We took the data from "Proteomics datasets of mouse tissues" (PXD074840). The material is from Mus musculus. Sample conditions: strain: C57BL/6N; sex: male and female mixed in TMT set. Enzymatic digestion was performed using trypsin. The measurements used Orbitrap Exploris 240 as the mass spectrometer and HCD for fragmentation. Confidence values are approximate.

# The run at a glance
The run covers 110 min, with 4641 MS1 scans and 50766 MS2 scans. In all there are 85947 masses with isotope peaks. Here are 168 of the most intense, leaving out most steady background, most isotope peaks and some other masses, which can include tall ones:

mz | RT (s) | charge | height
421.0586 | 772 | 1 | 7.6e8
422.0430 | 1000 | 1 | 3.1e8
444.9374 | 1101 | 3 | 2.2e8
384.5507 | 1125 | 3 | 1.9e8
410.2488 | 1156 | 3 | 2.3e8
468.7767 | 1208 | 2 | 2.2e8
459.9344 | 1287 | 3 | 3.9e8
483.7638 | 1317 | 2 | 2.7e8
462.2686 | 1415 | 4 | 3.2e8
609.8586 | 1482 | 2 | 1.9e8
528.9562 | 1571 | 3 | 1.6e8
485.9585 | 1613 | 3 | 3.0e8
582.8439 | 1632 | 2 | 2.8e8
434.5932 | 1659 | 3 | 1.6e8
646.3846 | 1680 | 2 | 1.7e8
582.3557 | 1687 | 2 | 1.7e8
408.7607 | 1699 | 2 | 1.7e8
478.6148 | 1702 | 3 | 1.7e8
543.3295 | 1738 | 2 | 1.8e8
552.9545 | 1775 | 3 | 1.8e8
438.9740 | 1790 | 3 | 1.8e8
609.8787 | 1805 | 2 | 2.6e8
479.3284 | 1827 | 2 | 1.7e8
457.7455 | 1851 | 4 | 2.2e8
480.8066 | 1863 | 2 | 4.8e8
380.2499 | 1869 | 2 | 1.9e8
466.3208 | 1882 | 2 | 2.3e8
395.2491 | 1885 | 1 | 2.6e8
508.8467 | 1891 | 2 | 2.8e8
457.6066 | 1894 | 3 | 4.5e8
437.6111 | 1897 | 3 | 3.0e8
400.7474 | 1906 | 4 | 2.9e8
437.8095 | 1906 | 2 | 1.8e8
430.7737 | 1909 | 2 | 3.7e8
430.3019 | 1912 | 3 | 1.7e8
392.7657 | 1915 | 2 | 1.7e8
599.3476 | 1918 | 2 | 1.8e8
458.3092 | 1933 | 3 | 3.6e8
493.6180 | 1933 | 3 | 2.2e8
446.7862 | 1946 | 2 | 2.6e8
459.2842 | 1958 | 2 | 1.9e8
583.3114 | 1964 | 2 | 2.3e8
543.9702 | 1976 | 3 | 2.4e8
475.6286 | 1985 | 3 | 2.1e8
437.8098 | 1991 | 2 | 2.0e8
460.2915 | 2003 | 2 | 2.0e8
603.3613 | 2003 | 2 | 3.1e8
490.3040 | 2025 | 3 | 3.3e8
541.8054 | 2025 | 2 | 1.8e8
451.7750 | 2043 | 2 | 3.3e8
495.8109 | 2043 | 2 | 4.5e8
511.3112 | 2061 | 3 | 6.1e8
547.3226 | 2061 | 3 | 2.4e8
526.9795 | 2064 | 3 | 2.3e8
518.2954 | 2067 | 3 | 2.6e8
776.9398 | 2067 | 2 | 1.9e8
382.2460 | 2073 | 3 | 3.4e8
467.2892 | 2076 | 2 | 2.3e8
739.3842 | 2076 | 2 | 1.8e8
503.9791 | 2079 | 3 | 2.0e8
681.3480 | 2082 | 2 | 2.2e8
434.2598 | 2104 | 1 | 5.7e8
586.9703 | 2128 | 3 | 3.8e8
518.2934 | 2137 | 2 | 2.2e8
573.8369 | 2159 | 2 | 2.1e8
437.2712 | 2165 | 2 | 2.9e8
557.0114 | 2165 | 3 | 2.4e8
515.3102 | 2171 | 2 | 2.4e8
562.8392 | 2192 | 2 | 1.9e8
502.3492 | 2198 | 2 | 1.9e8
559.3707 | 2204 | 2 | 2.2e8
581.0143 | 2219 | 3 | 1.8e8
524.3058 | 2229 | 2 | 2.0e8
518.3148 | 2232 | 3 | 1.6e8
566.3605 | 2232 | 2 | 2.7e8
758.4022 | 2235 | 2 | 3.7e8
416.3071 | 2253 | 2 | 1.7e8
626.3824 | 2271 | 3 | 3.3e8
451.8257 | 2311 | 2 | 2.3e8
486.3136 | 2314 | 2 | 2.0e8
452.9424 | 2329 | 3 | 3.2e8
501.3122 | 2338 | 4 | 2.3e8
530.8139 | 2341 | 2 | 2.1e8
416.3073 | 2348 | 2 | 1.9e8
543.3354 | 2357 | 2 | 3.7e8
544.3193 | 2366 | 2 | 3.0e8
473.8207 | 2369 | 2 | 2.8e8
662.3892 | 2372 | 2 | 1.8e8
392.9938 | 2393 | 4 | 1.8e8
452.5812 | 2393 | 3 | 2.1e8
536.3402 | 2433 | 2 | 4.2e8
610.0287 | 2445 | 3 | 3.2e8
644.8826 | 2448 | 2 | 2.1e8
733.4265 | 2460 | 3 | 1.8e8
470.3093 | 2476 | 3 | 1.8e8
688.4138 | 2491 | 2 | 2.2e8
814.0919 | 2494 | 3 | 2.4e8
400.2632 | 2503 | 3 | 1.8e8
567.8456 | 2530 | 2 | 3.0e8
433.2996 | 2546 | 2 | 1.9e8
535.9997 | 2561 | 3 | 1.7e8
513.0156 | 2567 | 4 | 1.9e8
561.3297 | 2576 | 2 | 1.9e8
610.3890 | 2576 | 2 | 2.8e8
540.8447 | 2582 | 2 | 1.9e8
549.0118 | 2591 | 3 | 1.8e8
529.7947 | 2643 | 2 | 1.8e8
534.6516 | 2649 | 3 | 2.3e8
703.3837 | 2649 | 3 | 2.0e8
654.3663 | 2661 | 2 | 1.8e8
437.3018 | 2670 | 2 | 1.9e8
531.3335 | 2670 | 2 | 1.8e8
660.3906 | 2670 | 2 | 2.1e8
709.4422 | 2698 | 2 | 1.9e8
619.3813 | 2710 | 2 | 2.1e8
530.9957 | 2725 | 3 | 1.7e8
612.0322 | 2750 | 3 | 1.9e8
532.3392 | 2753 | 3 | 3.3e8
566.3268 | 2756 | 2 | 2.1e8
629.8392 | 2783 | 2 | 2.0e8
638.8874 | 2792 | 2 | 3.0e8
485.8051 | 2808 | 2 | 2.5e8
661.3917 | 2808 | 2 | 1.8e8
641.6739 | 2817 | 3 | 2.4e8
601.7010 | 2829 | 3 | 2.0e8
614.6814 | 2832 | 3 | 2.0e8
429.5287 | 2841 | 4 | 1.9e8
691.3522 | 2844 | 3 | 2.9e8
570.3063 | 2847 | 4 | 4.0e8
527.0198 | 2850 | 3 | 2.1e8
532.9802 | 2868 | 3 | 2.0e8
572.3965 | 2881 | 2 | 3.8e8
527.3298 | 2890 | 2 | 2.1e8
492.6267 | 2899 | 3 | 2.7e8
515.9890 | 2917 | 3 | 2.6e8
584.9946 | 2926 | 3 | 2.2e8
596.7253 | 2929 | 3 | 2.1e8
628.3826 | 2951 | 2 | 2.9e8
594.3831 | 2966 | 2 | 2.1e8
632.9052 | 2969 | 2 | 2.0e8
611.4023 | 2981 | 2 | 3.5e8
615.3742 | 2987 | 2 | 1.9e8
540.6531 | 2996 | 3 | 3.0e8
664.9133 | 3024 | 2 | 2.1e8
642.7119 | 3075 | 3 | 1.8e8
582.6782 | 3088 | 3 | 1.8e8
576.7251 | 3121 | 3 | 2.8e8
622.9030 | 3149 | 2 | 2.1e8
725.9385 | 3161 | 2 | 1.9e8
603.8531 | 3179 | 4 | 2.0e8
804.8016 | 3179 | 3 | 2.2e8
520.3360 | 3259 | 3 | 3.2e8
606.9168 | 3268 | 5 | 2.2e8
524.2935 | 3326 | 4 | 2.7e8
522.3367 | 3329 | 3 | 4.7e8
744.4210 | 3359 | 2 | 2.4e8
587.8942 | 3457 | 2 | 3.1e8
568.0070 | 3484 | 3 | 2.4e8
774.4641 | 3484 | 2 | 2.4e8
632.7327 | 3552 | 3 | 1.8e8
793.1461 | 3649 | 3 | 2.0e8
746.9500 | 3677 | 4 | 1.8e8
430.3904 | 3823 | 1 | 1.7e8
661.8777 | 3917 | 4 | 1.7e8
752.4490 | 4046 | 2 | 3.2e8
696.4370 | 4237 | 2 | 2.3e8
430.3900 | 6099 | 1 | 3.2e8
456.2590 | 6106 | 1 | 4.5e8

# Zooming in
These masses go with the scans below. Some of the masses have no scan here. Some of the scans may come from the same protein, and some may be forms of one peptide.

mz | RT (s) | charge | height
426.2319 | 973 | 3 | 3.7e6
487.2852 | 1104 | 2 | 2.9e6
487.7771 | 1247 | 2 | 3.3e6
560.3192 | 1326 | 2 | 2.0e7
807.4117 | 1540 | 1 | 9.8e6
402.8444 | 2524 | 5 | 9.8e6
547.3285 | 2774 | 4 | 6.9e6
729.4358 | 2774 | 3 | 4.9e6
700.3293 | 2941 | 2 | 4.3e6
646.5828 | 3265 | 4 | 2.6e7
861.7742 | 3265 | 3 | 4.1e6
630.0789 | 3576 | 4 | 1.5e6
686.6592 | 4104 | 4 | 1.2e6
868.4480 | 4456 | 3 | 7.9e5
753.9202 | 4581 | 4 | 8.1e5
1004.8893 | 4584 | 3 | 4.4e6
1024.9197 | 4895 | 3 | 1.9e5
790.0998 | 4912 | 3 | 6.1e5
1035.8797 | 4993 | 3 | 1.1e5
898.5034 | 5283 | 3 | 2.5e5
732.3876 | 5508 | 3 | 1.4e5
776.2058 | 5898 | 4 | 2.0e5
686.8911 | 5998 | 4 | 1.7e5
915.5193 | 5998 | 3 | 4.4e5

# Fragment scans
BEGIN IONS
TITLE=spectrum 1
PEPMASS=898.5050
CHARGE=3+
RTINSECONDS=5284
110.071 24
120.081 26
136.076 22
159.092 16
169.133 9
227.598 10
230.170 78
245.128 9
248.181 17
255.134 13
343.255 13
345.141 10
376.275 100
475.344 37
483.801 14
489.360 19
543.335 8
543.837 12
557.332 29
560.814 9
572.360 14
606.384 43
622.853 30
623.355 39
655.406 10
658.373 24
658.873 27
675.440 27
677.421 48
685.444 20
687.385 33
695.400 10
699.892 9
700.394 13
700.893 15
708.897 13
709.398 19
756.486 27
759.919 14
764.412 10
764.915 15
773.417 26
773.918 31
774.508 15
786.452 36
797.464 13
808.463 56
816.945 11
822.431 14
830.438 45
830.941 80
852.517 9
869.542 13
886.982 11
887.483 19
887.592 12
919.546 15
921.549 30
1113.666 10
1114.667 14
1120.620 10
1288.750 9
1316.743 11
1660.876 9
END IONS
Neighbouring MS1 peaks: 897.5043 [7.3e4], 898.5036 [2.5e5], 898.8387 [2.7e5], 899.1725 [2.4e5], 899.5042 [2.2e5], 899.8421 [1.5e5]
Best hit: [TMT6plex]-IRQELPFMATENIIMAMVK[TMT6plex] - 0.99
Peak identities:
ion	m/z
immonium F	120.08
intact tag	230.17
PF internal	245.13
b(1)	343.26
TEN internal	345.14
y(1)	376.28
y(2)	475.34
b(6)(2+)	483.80
b(7)(2+)	557.33
y(3)	606.38
b(8)(2+)	622.85
b(8)(2+) M+1	623.36
b(9)(2+)	658.37
b(9)(2+) M+1	658.87
y(4)	677.42
b(10)-18(2+)	699.89
b(10)-18(2+) M+1	700.39
b(10)-18(2+) M+2	700.89
b(10)(2+)	708.90
b(10)(2+) M+1	709.40
b(11)-18(2+)	764.41
b(11)-18(2+) M+1	764.92
b(11)(2+)	773.42
b(11)(2+) M+1	773.92
y(5)	808.46
b(12)(2+)	830.44
b(12)(2+) M+1	830.94
b(5)-17	852.52
b(5)	869.54
b(13)(2+)	886.98
b(13)(2+) M+1	887.48
y(6)	921.55
b(7)	1113.67
b(7) M+1	1114.67

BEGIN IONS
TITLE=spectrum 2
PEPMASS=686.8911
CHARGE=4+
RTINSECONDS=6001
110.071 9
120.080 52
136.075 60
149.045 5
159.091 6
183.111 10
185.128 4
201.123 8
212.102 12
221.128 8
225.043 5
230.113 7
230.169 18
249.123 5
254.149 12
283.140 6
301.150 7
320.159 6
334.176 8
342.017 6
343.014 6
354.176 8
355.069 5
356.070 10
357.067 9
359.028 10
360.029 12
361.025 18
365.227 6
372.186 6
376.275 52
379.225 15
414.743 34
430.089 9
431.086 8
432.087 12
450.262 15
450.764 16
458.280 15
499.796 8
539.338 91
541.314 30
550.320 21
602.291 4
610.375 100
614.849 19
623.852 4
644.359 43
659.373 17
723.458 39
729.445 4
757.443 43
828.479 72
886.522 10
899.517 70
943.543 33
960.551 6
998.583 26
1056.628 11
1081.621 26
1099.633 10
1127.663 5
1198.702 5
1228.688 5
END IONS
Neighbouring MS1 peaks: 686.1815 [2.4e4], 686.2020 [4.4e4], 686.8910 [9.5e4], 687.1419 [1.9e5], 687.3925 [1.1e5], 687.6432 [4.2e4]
Best hit: [TMT6plex]-VEWIAAVTFAAGTAALGYLAYK[TMT6plex] - 0.99
Peak identities:
ion	m/z
immonium F	120.08
immonium Y	136.08
immonium W	159.09
VT-18 internal	183.11
IA internal	185.13
VT internal	201.12
AGT-18 internal	212.10
TF-28 internal	221.13
AGT internal	230.11
intact tag	230.17
TF internal	249.12
AAGT internal	301.15
TFA internal	320.16
LGY internal	334.18
y(1)	376.28
b(2)	458.28
y(2)	539.34
y(3)	610.38
b(3)	644.36
y(4)	723.46
a(4)	729.45
b(4)	757.44
b(5)	828.48
y(5)	886.52
b(6)	899.52
y(6)	943.54
b(7)	998.58
y(7)	1056.63
b(8)-18	1081.62
b(8)	1099.63
y(8)	1127.66
y(9)	1198.70
b(9)-18	1228.69

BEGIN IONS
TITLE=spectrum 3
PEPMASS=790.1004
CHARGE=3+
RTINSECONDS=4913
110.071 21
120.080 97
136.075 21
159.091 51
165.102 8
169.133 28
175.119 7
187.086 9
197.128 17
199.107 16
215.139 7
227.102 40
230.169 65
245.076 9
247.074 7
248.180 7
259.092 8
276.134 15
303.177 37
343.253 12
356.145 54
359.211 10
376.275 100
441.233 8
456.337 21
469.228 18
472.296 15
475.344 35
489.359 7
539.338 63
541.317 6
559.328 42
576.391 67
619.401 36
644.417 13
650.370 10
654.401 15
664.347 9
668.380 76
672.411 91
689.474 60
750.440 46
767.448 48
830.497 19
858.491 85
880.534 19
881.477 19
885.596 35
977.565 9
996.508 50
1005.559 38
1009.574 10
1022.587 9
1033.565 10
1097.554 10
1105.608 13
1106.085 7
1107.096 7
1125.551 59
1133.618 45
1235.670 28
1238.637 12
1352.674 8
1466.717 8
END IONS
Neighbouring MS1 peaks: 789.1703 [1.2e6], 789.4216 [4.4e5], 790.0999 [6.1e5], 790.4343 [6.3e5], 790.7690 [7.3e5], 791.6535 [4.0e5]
Best hit: [TMT6plex]-EISLWFQPEELVEYK[TMT6plex] - 0.99
Peak identities:
ion	m/z
immonium F	120.08
immonium Y	136.08
immonium W	159.09
PE-28 internal	199.11
PE internal	227.10
intact tag	230.17
EE internal	259.09
FQ internal	276.13
PEE internal	356.15
b(1)	359.21
y(1)	376.28
PEEL internal	469.23
b(2)	472.30
y(2)	539.34
b(3)-18	541.32
b(3)	559.33
a(4)	644.42
y(3)-18	650.37
b(4)-18	654.40
y(3)	668.38
b(4)	672.41
y(4)	767.45
a(5)	830.50
b(5)	858.49
y(5)	880.53
a(6)	977.57
b(6)	1005.56
y(6)	1009.57
b(7)	1133.62
y(8)	1235.67

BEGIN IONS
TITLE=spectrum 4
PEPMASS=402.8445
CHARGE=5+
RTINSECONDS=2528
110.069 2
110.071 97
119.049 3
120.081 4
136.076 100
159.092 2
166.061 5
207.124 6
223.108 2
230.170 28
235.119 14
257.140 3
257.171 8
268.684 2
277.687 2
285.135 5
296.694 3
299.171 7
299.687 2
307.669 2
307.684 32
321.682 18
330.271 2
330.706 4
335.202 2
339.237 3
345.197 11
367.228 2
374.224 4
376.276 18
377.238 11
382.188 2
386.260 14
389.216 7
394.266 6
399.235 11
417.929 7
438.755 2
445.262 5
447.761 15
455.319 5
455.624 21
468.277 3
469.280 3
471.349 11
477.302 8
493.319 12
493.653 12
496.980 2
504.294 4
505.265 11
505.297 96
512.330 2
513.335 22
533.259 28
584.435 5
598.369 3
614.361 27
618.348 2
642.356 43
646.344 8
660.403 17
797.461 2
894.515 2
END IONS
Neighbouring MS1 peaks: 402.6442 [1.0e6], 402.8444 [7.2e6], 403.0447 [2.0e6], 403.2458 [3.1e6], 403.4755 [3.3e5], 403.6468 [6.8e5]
Best hit: [TMT6plex]-N[Deamidated]GMILK[TMT6plex]PHFHK[TMT6plex] - 0.99
Peak identities:
ion	m/z
immonium H	110.07
immonium F	120.08
intact tag	230.17
y(2)(2+)	257.17
y(3)(2+)	330.71
b(1)	345.20
a(2)	374.22
y(1)	376.28
PHF internal	382.19
y(4)(2+)	399.24
y(6)(3+)	417.93
y(5)(2+)	447.76
y(7)(3+)	455.62
y(8)(3+)	493.32
y(8)(3+) M+1	493.65
a(3)	505.27
y(2)	513.34
b(3)	533.26
ILK[TMT6plex] internal	584.44
b(7)-18(2+)	598.37
a(4)	618.35
b(4)	646.34
y(3)	660.40
y(4)	797.46
y(5)	894.52

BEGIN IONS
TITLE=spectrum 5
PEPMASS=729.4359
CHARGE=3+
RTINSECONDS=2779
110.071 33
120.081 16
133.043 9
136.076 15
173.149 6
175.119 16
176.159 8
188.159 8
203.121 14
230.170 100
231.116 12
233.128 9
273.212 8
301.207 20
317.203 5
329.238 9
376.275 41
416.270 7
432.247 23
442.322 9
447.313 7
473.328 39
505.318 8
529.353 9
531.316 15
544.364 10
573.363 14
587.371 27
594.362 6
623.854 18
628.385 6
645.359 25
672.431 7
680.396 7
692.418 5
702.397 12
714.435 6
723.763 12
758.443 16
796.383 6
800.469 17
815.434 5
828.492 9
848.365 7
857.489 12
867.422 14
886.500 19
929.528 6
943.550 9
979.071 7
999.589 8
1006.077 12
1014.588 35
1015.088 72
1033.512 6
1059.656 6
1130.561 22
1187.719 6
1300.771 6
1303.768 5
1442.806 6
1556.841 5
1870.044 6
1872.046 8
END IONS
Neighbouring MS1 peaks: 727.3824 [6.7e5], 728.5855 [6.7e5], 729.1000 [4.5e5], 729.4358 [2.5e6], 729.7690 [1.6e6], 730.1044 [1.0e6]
Best hit: [TMT6plex]-AMVNLQIQK[TMT6plex]DNPK[TMT6plex] - 0.99
Peak identities:
ion	m/z
intact tag	230.17
a(1)	273.21
b(1)	301.21
y(1)	376.28
b(2)	432.25
y(2)	473.33
b(3)	531.32
y(3)	587.37
y(6)(2+)	594.36
b(4)	645.36
y(4)	702.40
IQK[TMT6plex]D internal	714.44
precursor-17(3+)	723.76
b(5)	758.44
b(10)(2+)	800.47
y(10)(2+)	828.49
b(11)(2+)	857.49
b(6)	886.50
y(12)(2+)	943.55
b(7)	999.59
y(5)	1059.66
y(6)	1187.72

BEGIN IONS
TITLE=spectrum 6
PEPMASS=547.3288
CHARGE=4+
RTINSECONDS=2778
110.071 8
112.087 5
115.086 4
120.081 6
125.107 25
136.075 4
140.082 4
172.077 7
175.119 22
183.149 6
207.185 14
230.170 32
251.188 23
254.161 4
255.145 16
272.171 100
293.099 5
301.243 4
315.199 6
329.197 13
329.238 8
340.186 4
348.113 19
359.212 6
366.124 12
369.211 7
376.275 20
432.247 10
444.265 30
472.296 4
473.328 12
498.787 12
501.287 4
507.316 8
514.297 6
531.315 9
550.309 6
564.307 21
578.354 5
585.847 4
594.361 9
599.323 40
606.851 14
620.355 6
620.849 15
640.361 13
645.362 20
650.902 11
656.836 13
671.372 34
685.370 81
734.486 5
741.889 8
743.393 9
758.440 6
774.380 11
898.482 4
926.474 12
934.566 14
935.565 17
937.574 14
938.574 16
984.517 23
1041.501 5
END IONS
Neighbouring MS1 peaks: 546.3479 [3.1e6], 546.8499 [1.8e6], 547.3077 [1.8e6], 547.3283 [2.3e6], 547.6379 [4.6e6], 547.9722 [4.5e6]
Same neutral mass as scan 5, at another charge and at about the same time. Recurring here: scan 5's b(2), b(3), b(4), b(5), y(1), y(2) and y(6)(2+).
Best hit: [TMT6plex]-AMVNLQIQK[TMT6plex]DNPK[TMT6plex] - 0.99
Peak identities:
ion	m/z
intact tag	230.17
y(1)	376.28
b(2)	432.25
y(2)	473.33
b(3)	531.32
y(6)-17(2+)	585.85
y(6)(2+)	594.36
b(4)	645.36
y(7)(2+)	650.90
y(4)-17	685.37
b(5)	758.44

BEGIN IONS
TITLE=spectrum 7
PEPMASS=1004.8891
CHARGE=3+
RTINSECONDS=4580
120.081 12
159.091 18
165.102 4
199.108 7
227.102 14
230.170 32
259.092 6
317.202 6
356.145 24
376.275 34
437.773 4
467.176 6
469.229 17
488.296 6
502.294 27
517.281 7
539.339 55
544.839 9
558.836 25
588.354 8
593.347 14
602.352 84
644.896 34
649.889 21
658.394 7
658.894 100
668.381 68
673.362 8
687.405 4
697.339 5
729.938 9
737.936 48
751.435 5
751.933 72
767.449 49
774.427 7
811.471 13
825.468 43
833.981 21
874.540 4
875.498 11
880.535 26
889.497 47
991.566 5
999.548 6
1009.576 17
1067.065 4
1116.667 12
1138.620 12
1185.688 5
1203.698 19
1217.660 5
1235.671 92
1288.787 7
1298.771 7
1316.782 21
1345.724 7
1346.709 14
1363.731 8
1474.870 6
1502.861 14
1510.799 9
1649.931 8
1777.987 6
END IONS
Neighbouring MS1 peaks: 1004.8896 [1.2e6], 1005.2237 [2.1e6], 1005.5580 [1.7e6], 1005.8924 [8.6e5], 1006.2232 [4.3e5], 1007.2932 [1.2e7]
Against scan 3, the neutral mass is about 644.37 Da heavier. Recurring here: that scan's y(1), y(2), y(3), y(4), y(5), y(6) and y(8). Moved by the same mass: that scan's b(2) to 1116.67 (b(6) here), b(3) to 1203.70 (b(7) here), b(4) to 1316.78 (b(8) here), b(5) to 1502.86 (b(9) here), b(6) to 1649.93 (b(10) here).
Best hit: [TMT6plex]-SAEK[TMT6plex]EISLWFQPEELVEYK[TMT6plex] - 0.99
Peak identities:
ion	m/z
immonium F	120.08
immonium W	159.09
PE-28 internal	199.11
PE internal	227.10
intact tag	230.17
EE internal	259.09
b(1)	317.20
PEE internal	356.15
y(1)	376.28
b(4)(2+)	437.77
PEEL internal	469.23
b(5)(2+)	502.29
b(3)	517.28
y(2)	539.34
b(6)(2+)	558.84
b(7)-18(2+)	593.35
b(7)(2+)	602.35
b(8)-18(2+)	649.89
b(8)(2+)	658.89
y(3)	668.38
y(9)-18(2+)	673.36
PEELVE internal	697.34
b(9)(2+)	751.93
y(4)	767.45
b(10)(2+)	825.47
b(4)	874.54
y(5)	880.54
b(11)(2+)	889.50
y(6)-18	991.57
y(6)	1009.58
b(14)(2+)	1067.07
b(6)	1116.67
y(7)	1138.62
b(7)-18	1185.69
b(7)	1203.70
y(8)-18	1217.66
y(8)	1235.67
a(8)	1288.79
b(8)-18	1298.77
b(8)	1316.78
y(9)-18	1345.72
y(9)-17	1346.71
y(9)	1363.73
a(9)	1474.87
b(9)	1502.86
y(10)	1510.80
b(10)	1649.93
b(11)	1777.99

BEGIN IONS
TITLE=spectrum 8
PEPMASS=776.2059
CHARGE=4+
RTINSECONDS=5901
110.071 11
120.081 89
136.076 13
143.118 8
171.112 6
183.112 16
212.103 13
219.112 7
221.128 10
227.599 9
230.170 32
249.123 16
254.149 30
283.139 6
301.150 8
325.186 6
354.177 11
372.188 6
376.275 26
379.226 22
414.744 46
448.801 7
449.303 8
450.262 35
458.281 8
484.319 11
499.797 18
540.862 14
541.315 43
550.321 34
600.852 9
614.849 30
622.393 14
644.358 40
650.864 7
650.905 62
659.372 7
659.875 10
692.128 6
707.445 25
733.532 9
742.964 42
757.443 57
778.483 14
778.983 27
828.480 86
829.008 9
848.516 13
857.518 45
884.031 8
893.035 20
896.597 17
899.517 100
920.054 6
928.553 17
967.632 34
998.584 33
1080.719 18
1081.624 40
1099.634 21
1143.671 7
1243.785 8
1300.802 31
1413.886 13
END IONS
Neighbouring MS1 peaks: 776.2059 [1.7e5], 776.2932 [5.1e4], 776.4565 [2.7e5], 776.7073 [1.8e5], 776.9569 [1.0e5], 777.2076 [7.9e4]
Relative to scan 2, this peptide measures about 357.26 Da heavier. Recurring here: scan 2's b(2), b(3), b(4), b(5), b(6), b(7), b(8) and y(1). Shifted by that mass: that scan's y(2) to 896.60 (y(3) here), y(3) to 967.63 (y(4) here), y(4) to 1080.72 (y(5) here), y(5) to 1243.79 (y(6) here), y(6) to 1300.80 (y(7) here).
Best hit: [TMT6plex]-VEWIAAVTFAAGTAALGYLAYK[TMT6plex]K[TMT6plex] - 0.99
Peak identities:
ion	m/z
immonium F	120.08
immonium Y	136.08
AV-28 internal	143.12
AV internal	171.11
FA internal	219.11
TF-28 internal	221.13
intact tag	230.17
TF internal	249.12
AAGT internal	301.15
y(1)	376.28
y(3)(2+)	448.80
y(3)(2+) M+1	449.30
b(2)	458.28
y(4)(2+)	484.32
y(5)(2+)	540.86
y(6)(2+)	622.39
b(3)	644.36
y(7)(2+)	650.91
y(8)(2+)	707.45
y(2)	733.53
y(9)(2+)	742.96
b(4)	757.44
y(10)(2+)	778.48
b(5)	828.48
y(11)(2+)	829.01
y(12)-18(2+)	848.52
y(12)(2+)	857.52
y(13)-18(2+)	884.03
y(13)(2+)	893.04
y(3)	896.60
b(6)	899.52
y(14)(2+)	928.55
y(4)	967.63
b(7)	998.58
y(5)	1080.72
b(8)-18	1081.62
b(8)	1099.63
y(6)	1243.79
y(7)	1300.80
y(8)	1413.89

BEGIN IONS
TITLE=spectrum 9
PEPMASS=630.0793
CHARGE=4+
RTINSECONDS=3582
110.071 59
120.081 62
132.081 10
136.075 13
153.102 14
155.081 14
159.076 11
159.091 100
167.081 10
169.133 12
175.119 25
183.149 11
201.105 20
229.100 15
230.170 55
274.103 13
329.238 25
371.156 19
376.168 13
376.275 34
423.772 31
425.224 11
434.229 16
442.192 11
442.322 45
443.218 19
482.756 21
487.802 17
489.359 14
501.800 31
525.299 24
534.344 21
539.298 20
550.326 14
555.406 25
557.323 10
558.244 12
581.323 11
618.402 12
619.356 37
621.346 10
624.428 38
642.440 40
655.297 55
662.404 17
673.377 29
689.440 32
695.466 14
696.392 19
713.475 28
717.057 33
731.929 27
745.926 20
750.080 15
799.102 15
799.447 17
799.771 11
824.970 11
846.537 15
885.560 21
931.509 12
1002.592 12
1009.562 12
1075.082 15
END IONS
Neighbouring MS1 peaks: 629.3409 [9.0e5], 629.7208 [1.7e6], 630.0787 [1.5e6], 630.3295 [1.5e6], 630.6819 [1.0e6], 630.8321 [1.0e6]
Best hit: [TMT6plex]-TVMSTMK[TMT6plex]PGVWWPDMHR - 0.90
Peak identities:
ion	m/z
immonium H	110.07
immonium W	159.09
y(1)	175.12
intact tag	230.17
y(3)	443.22
y(4)	558.24
b(7)(2+)	619.36
y(5)	655.30
b(9)(2+)	696.39
b(10)(2+)	745.93

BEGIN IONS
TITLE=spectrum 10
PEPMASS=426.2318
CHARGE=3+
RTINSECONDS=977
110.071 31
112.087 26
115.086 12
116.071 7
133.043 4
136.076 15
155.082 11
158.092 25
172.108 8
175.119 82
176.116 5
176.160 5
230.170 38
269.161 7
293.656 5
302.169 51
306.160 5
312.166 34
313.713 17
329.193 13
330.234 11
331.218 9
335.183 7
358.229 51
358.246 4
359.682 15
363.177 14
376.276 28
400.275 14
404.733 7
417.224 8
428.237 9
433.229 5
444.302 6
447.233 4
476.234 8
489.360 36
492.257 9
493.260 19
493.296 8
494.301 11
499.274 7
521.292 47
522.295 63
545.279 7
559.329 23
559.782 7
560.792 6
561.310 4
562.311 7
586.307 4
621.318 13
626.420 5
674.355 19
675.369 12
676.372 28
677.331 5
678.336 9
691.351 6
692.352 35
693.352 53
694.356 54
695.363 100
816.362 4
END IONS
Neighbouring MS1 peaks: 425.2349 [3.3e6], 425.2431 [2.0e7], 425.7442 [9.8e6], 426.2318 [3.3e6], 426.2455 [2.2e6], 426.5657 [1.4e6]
Best hit: [TMT6plex]-TLDDSANRR - 0.99
Peak identities:
ion	m/z
immonium R-17	112.09
y(1)-17	158.09
y(1)	175.12
intact tag	230.17
y(5)-17(2+)	293.66
y(5)(2+)	302.17
b(1)	331.22
y(6)(2+)	359.68
y(3)-17	428.24
b(2)	444.30
y(4)-17	499.27
b(3)	559.33
y(5)-17	586.31
b(4)	674.36
y(7)-17	816.36

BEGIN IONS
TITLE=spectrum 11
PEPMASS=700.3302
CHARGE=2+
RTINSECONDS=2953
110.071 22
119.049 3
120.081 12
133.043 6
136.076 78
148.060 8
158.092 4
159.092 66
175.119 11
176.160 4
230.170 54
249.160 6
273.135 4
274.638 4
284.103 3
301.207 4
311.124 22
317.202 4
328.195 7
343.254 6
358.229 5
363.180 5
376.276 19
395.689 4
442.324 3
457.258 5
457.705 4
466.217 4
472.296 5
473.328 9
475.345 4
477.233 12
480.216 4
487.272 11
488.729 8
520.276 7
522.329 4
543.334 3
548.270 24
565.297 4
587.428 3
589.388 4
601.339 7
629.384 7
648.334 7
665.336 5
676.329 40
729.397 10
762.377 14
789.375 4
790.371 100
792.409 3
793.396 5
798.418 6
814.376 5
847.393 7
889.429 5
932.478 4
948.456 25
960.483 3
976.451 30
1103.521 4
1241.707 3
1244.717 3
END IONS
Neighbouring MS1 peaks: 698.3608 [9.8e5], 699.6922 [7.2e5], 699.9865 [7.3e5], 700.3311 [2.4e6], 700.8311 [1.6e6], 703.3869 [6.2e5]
Best hit: [TMT6plex]-SC[Carbamidomethyl]AQNWIYE - 0.99
Peak identities:
ion	m/z
immonium C(cam)	133.04
immonium Y	136.08
y(1)	148.06
immonium W	159.09
intact tag	230.17
y(2)	311.12
b(1)	317.20
b(2)	477.23
a(3)	520.28
b(3)	548.27
a(4)	648.33
b(4)	676.33
a(5)	762.38
b(5)	790.37
a(6)	948.46
b(6)	976.45

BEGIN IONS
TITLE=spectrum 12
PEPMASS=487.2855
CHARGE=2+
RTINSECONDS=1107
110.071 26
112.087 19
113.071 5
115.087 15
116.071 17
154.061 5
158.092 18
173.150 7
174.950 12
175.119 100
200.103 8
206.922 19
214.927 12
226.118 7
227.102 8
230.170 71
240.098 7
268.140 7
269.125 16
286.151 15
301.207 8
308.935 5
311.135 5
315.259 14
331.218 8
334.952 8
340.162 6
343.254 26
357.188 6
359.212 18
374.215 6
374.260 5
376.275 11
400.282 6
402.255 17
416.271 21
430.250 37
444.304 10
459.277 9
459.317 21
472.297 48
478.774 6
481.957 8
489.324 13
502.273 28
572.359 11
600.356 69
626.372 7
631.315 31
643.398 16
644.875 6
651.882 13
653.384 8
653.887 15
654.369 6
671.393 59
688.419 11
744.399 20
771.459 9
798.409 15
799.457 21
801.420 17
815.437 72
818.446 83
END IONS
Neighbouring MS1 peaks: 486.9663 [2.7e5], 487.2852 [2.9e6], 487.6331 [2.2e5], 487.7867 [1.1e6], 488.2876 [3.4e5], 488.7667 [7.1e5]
Best hit: [TMT6plex]-ELQAGAR - 0.85
Peak identities:
ion	m/z
immonium R-17	112.09
y(1)-17	158.09
y(1)	175.12
AGA internal	200.10
intact tag	230.17
y(3)-17	286.15
a(1)	331.22
y(4)-17	357.19
b(1)	359.21
y(4)	374.22
a(2)	444.30
b(2)	472.30
precursor-17(2+)	478.77
y(5)	502.27
a(3)	572.36
b(3)	600.36
a(4)	643.40
b(4)-18	653.38
b(4)-17	654.37
b(4)	671.39
a(6)	771.46
b(6)	799.46

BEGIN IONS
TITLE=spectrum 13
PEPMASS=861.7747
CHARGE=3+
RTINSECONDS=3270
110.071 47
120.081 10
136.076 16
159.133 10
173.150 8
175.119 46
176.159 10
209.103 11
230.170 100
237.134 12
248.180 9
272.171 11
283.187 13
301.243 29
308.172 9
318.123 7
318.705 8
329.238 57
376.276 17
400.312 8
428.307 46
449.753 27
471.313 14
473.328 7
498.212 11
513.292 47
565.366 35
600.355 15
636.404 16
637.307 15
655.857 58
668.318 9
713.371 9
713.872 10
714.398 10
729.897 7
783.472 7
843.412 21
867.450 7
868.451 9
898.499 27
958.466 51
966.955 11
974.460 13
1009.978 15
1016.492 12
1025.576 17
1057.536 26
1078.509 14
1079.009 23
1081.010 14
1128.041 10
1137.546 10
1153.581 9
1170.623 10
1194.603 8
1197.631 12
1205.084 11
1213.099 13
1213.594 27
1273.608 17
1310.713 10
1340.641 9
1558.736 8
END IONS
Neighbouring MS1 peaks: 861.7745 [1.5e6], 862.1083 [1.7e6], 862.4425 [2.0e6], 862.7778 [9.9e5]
Best hit: [TMT6plex]-VVHAFDMEDLGDK[TMT6plex]AVYC[Carbamidomethyl]R - 0.99
Peak identities:
ion	m/z
immonium H	110.07
immonium F	120.08
immonium Y	136.08
y(1)	175.12
HA internal	209.10
intact tag	230.17
VH internal	237.13
b(3)(2+)	283.19
a(1)	301.24
VHA internal	308.17
y(2)-17	318.12
b(4)(2+)	318.71
b(1)	329.24
a(2)	400.31
b(2)	428.31
b(6)(2+)	449.75
y(3)	498.21
y(6)(2+)	513.29
b(3)	565.37
b(4)	636.40
b(9)(2+)	637.31
y(9)(2+)	655.86
y(5)	668.32
y(10)(2+)	713.37
y(10)(2+) M+1	713.87
b(5)	783.47
y(12)(2+)	843.41
b(6)	898.50
y(14)(2+)	974.46
y(15)(2+)	1009.98
y(6)	1025.58
y(16)(2+)	1078.51
y(16)(2+) M+1	1079.01
y(17)(2+)	1128.04
y(8)	1197.63
b(9)	1273.61
y(9)	1310.71
b(12)	1558.74

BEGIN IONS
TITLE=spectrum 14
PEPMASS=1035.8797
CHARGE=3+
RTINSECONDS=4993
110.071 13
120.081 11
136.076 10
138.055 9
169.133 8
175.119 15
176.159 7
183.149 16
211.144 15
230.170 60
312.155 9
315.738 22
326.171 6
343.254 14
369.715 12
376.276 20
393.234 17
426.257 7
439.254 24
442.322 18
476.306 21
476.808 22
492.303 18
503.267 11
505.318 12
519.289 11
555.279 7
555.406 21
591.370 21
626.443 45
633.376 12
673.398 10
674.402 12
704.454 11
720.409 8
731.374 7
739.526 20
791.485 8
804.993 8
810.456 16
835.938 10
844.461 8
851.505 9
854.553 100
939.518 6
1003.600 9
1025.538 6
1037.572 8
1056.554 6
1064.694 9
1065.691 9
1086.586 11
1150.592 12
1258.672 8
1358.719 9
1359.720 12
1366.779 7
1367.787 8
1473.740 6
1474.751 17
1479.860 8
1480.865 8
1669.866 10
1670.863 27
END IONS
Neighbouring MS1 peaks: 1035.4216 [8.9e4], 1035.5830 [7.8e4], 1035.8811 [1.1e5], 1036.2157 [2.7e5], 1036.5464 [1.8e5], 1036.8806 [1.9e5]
Best hit: [TMT6plex]-SADEVLFSGVK[TMT6plex]EVDDFFEQEK[TMT6plex] - 0.90
Peak identities:
ion	m/z
immonium F	120.08
intact tag	230.17
y(1)	376.28
b(3)	503.27
y(2)	505.32
y(3)	633.38
b(5)	731.37
b(6)	844.46
b(15)(2+)	1025.54
y(6)	1056.55

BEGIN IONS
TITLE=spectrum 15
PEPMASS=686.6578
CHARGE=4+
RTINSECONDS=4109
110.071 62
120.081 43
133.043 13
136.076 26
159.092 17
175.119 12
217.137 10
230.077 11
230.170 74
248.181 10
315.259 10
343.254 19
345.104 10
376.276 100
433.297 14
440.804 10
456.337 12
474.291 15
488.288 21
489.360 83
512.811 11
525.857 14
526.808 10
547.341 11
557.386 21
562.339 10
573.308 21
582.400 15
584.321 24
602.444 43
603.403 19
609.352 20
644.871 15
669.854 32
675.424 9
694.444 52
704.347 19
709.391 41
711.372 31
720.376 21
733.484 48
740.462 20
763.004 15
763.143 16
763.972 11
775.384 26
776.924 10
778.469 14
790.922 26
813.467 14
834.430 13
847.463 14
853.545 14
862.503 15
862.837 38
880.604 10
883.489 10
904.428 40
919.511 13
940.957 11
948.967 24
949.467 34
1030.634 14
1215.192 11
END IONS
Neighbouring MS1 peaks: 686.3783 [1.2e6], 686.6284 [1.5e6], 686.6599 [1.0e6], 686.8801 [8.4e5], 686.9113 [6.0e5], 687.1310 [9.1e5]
Best hit: [TMT6plex]-MK[TMT6plex]QELEAEYLAVFK[TMT6plex]K[TMT6plex] - 0.90
Peak identities:
ion	m/z
immonium F	120.08
immonium Y	136.08
intact tag	230.17
y(1)	376.28
y(3)(2+)	440.80
b(4)(2+)	488.29
y(5)(2+)	525.86
y(6)(2+)	582.40
b(6)(2+)	609.35
b(7)(2+)	644.87
b(8)(2+)	709.39
y(9)(2+)	763.97
b(9)(2+)	790.92
b(10)(2+)	847.46
y(3)	880.60

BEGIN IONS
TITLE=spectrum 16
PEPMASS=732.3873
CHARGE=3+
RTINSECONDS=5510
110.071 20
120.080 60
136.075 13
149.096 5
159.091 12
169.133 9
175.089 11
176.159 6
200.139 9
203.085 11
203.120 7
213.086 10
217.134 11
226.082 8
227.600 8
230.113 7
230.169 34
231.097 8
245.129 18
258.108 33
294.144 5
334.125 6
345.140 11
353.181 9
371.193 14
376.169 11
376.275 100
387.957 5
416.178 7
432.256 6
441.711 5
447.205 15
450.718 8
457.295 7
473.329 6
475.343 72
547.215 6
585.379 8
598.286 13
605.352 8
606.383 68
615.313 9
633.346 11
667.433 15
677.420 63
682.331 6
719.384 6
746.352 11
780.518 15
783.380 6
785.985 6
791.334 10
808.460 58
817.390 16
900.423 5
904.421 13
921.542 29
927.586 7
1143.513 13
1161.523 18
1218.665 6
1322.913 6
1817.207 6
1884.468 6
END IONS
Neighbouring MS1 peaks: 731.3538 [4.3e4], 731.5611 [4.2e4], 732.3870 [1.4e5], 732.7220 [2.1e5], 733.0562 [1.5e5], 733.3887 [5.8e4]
Relative to scan 1, the neutral mass is about 498.35 Da lighter. Recurring here: that scan's y(1), y(2), y(3), y(4), y(5) and y(6). Shifted by that mass: that scan's b(5) to 371.19 (b(3) here), b(7) to 615.31 (b(5) here).
Best hit: QELPFMATENIIMAMVK[TMT6plex] - 0.99
Peak identities:
ion	m/z
immonium F	120.08
MA-28 internal	175.09
MA internal	203.09
TE-18 internal	213.09
PF-28 internal	217.13
a(2)	230.11
intact tag	230.17
TE internal	231.10
PF internal	245.13
b(2)	258.11
MAM internal	334.13
TEN internal	345.14
b(3)-18	353.18
b(3)	371.19
PFM internal	376.17
y(1)	376.28
ATEN internal	416.18
PFMA internal	447.21
y(2)	475.34
b(5)-17	598.29
y(3)	606.38
b(5)	615.31
y(4)	677.42
b(6)	746.35
y(5)	808.46
b(7)	817.39
b(8)-18	900.42
y(6)	921.54
b(10)-18	1143.51
b(10)	1161.52

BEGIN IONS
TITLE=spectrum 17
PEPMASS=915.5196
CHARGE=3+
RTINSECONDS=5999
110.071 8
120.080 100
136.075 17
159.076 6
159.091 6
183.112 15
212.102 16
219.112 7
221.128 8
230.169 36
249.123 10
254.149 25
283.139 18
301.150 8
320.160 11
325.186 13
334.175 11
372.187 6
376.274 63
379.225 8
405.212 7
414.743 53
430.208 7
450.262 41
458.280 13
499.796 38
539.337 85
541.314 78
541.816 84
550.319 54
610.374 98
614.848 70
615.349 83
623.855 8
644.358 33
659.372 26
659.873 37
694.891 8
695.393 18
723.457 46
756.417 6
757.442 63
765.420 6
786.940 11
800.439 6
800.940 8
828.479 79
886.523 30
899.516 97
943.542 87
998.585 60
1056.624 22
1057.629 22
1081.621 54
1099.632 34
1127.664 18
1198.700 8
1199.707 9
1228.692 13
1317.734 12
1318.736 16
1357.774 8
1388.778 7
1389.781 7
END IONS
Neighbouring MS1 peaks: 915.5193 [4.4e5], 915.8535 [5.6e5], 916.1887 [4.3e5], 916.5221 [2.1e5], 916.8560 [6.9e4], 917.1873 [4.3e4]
The same neutral mass as scan 2, at another charge and at about the same time. Recurring here: scan 2's y(2), y(3), y(4), y(5), y(6), y(7), y(8) and y(9).
Best hit: [TMT6plex]-VEWIAAVTFAAGTAALGYLAYK[TMT6plex] - 0.99
Peak identities:
ion	m/z
immonium F	120.08
immonium Y	136.08
GT internal	159.08
immonium W	159.09
FA internal	219.11
TF-28 internal	221.13
intact tag	230.17
TF internal	249.12
AAGT internal	301.15
TFA internal	320.16
LGY internal	334.18
y(1)	376.27
ALGY internal	405.21
b(2)	458.28
y(2)	539.34
y(3)	610.37
b(3)	644.36
y(4)	723.46
b(4)	757.44
b(5)	828.48
y(5)	886.52
b(6)	899.52
y(6)	943.54
b(7)	998.59
y(7)	1056.62
y(7) M+1	1057.63
b(8)-18	1081.62
b(8)	1099.63
y(8)	1127.66
y(9)	1198.70
y(9) M+1	1199.71
b(9)-18	1228.69
b(10)	1317.73
b(10) M+1	1318.74
b(11)	1388.78
b(11) M+1	1389.78

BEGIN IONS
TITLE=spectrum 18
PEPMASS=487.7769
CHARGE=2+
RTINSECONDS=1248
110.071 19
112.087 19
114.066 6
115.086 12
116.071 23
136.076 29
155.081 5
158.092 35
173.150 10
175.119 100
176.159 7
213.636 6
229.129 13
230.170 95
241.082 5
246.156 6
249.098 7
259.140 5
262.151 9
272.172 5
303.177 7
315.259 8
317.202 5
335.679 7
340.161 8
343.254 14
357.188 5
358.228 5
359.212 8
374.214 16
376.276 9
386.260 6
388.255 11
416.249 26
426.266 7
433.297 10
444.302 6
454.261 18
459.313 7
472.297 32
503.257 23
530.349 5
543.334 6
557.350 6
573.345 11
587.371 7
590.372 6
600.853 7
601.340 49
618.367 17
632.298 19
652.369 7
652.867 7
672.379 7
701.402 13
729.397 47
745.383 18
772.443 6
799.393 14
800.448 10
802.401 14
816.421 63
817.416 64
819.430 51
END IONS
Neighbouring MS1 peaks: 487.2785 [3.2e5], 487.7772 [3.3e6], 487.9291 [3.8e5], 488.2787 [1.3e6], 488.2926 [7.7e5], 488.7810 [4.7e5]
Against scan 12, this peptide measures about 0.98 Da heavier. The peaks in common include that scan's b(1), b(2), y(1) and y(4). Shifted by that mass: scan 12's b(3) to 601.34, b(4) to 672.38, y(5) to 503.26.
Best hit: [TMT6plex]-ELQ[Deamidated]AGAR - 0.95
Peak identities:
ion	m/z
immonium R-17	112.09
y(1)-17	158.09
y(1)	175.12
y(2)-17	229.13
intact tag	230.17
y(2)	246.16
y(3)	303.18
y(4)-17	357.19
b(1)	359.21
y(4)	374.21
a(2)	444.30
b(2)	472.30
y(5)	503.26
a(3)	573.35
b(3)	601.34
b(4)	672.38
a(5)	701.40
b(5)	729.40

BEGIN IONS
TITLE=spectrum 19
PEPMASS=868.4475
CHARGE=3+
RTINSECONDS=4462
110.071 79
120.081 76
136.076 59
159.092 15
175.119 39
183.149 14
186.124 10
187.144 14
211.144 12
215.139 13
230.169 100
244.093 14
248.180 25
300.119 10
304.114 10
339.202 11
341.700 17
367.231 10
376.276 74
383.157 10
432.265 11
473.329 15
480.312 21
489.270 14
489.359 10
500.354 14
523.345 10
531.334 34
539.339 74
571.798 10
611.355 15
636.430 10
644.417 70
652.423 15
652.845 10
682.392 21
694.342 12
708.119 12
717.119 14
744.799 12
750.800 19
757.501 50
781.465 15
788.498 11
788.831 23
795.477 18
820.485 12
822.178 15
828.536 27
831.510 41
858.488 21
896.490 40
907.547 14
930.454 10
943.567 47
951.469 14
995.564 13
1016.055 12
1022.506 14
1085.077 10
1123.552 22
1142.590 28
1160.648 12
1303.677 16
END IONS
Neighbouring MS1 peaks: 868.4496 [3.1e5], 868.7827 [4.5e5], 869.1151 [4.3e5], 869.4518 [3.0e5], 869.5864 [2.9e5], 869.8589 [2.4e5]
Best hit: [TMT6plex]-HLMALTMDPLQTASVQWFER - 0.99
Peak identities:
ion	m/z
immonium H	110.07
immonium F	120.08
immonium W	159.09
y(1)	175.12
intact tag	230.17
PLQ internal	339.20
b(4)(2+)	341.70
b(1)	367.23
b(2)	480.31
b(8)(2+)	571.80
b(3)	611.36
b(4)	682.39
b(5)	795.48
y(7)	951.47
y(8)	1022.51
y(9)	1123.55
b(8)	1142.59

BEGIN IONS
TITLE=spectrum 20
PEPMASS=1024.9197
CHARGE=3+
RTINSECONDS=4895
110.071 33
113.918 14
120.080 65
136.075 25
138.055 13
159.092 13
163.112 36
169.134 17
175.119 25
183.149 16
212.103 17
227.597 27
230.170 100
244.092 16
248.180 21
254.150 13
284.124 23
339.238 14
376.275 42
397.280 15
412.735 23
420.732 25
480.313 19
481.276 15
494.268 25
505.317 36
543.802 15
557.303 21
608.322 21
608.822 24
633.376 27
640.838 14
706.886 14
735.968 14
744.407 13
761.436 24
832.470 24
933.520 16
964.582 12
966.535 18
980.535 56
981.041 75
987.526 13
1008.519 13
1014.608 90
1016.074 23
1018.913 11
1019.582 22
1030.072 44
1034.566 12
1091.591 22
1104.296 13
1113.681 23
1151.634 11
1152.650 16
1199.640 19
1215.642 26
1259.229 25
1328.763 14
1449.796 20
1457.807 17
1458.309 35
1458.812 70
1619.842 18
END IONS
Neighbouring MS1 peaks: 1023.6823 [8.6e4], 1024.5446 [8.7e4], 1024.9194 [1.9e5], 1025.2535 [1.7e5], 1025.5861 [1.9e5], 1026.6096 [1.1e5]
Best hit: [Acetyl]-ASTVRPSFSLGNETLK[TMT6plex]VPLALFALNR - 0.60
Peak identities:
ion	m/z
immonium F	120.08
y(1)	175.12
intact tag	230.17
b(3)-18	284.12
b(5)	557.30
y(11)(2+)	735.97
y(15)(2+)	964.58
b(16)(2+)	980.54
b(16)(2+) M+1	981.04
y(9)	1014.61
precursor-18(3+)	1018.91
b(17)(2+)	1030.07
y(10)	1113.68

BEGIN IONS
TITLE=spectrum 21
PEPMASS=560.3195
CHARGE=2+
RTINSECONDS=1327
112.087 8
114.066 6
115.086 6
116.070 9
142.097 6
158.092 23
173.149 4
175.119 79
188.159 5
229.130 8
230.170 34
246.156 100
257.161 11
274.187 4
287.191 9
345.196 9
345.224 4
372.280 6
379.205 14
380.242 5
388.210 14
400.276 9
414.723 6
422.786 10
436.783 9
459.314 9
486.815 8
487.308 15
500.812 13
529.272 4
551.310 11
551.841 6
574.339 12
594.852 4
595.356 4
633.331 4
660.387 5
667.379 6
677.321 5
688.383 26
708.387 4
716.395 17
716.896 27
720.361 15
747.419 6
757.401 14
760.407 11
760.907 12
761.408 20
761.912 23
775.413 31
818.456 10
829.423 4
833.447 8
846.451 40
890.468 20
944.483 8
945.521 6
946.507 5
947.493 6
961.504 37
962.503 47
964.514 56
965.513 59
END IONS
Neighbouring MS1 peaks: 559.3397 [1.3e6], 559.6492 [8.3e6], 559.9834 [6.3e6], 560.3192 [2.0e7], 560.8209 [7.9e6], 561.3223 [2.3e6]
Best hit: [TMT6plex]-GLSSNSAVR - 0.99
Peak identities:
ion	m/z
immonium R-17	112.09
y(1)-17	158.09
y(1)	175.12
intact tag	230.17
y(2)-17	257.16
y(2)	274.19
b(1)	287.19
y(3)	345.22
a(2)	372.28
b(2)	400.28
a(3)	459.31
b(3)	487.31
y(5)-17	529.27
precursor-18(2+)	551.31
b(4)	574.34
y(6)	633.33
a(5)	660.39
b(5)	688.38
y(7)	720.36
a(6)	747.42
b(6)-18	757.40
b(6)	775.41
a(7)	818.46
b(7)-17	829.42
y(8)	833.45
b(7)	846.45
b(8)	945.52

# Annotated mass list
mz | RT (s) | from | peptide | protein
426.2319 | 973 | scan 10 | [TMT6plex]-TLDDSANRR | Adsl
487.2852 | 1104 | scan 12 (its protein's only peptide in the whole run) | [TMT6plex]-ELQAGAR | Vmo1 (rests on one peptide)
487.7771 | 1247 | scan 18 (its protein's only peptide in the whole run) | [TMT6plex]-ELQ[Deamidated]AGAR | Vmo1 (rests on one peptide)
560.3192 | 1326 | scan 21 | [TMT6plex]-GLSSNSAVR | Cisd1
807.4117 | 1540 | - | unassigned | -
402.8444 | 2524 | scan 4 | [TMT6plex]-N[Deamidated]GMILK[TMT6plex]PHFHK[TMT6plex] | Rpl13
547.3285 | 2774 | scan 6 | [TMT6plex]-AMVNLQIQK[TMT6plex]DNPK[TMT6plex] | Cisd1
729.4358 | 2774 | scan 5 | [TMT6plex]-AMVNLQIQK[TMT6plex]DNPK[TMT6plex] | Cisd1
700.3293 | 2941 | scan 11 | [TMT6plex]-SC[Carbamidomethyl]AQNWIYE | Nme1
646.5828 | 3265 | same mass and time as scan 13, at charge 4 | [TMT6plex]-VVHAFDMEDLGDK[TMT6plex]AVYC[Carbamidomethyl]R | Cisd1
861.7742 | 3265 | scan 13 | [TMT6plex]-VVHAFDMEDLGDK[TMT6plex]AVYC[Carbamidomethyl]R | Cisd1
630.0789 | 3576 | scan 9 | [TMT6plex]-TVMSTMK[TMT6plex]PGVWWPDMHR | Pepd
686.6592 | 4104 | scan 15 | [TMT6plex]-MK[TMT6plex]QELEAEYLAVFK[TMT6plex]K[TMT6plex] | Snx5
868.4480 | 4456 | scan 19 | [TMT6plex]-HLMALTMDPLQTASVQWFER | Adsl
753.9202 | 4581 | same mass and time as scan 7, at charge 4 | [TMT6plex]-SAEK[TMT6plex]EISLWFQPEELVEYK[TMT6plex] | Nme1
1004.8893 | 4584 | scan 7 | [TMT6plex]-SAEK[TMT6plex]EISLWFQPEELVEYK[TMT6plex] | Nme1
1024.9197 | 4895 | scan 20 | [Acetyl]-ASTVRPSFSLGNETLK[TMT6plex]VPLALFALNR (uncertain) | Pepd, if the peptide is right
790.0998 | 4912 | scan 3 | [TMT6plex]-EISLWFQPEELVEYK[TMT6plex] | Nme1
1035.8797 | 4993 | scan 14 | [TMT6plex]-SADEVLFSGVK[TMT6plex]EVDDFFEQEK[TMT6plex] | Snx5
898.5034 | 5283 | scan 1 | [TMT6plex]-IRQELPFMATENIIMAMVK[TMT6plex] | Adsl
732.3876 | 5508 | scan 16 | QELPFMATENIIMAMVK[TMT6plex] | Adsl
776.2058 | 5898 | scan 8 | [TMT6plex]-VEWIAAVTFAAGTAALGYLAYK[TMT6plex]K[TMT6plex] | Cisd1
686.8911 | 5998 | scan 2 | [TMT6plex]-VEWIAAVTFAAGTAALGYLAYK[TMT6plex] | Cisd1
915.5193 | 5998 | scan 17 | [TMT6plex]-VEWIAAVTFAAGTAALGYLAYK[TMT6plex] | Cisd1

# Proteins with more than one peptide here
- Scans 1, 10, 16 and 19: 4 peptides of Adenylosuccinate lyase (Adsl, P54822). These scans cover residues 310-338 and 373-391 of its 484 residues.
- Scans 2, 5, 6, 8, 13, 17 and 21: 5 peptides of CDGSH iron-sulfur domain-containing protein 1 (Cisd1, Q91WS0). These scans cover residues 2-33 and 43-73 of its 108 residues.
- Scans 3, 7 and 11: 3 peptides of Nucleoside diphosphate kinase A (Nme1, P15532). These scans cover residues 125-152 of its 152 residues.
- Scans 14 and 15: 2 peptides of Sorting nexin-5 (Snx5, Q9D8U8). These scans cover residues 124-138 and 193-213 of its 404 residues.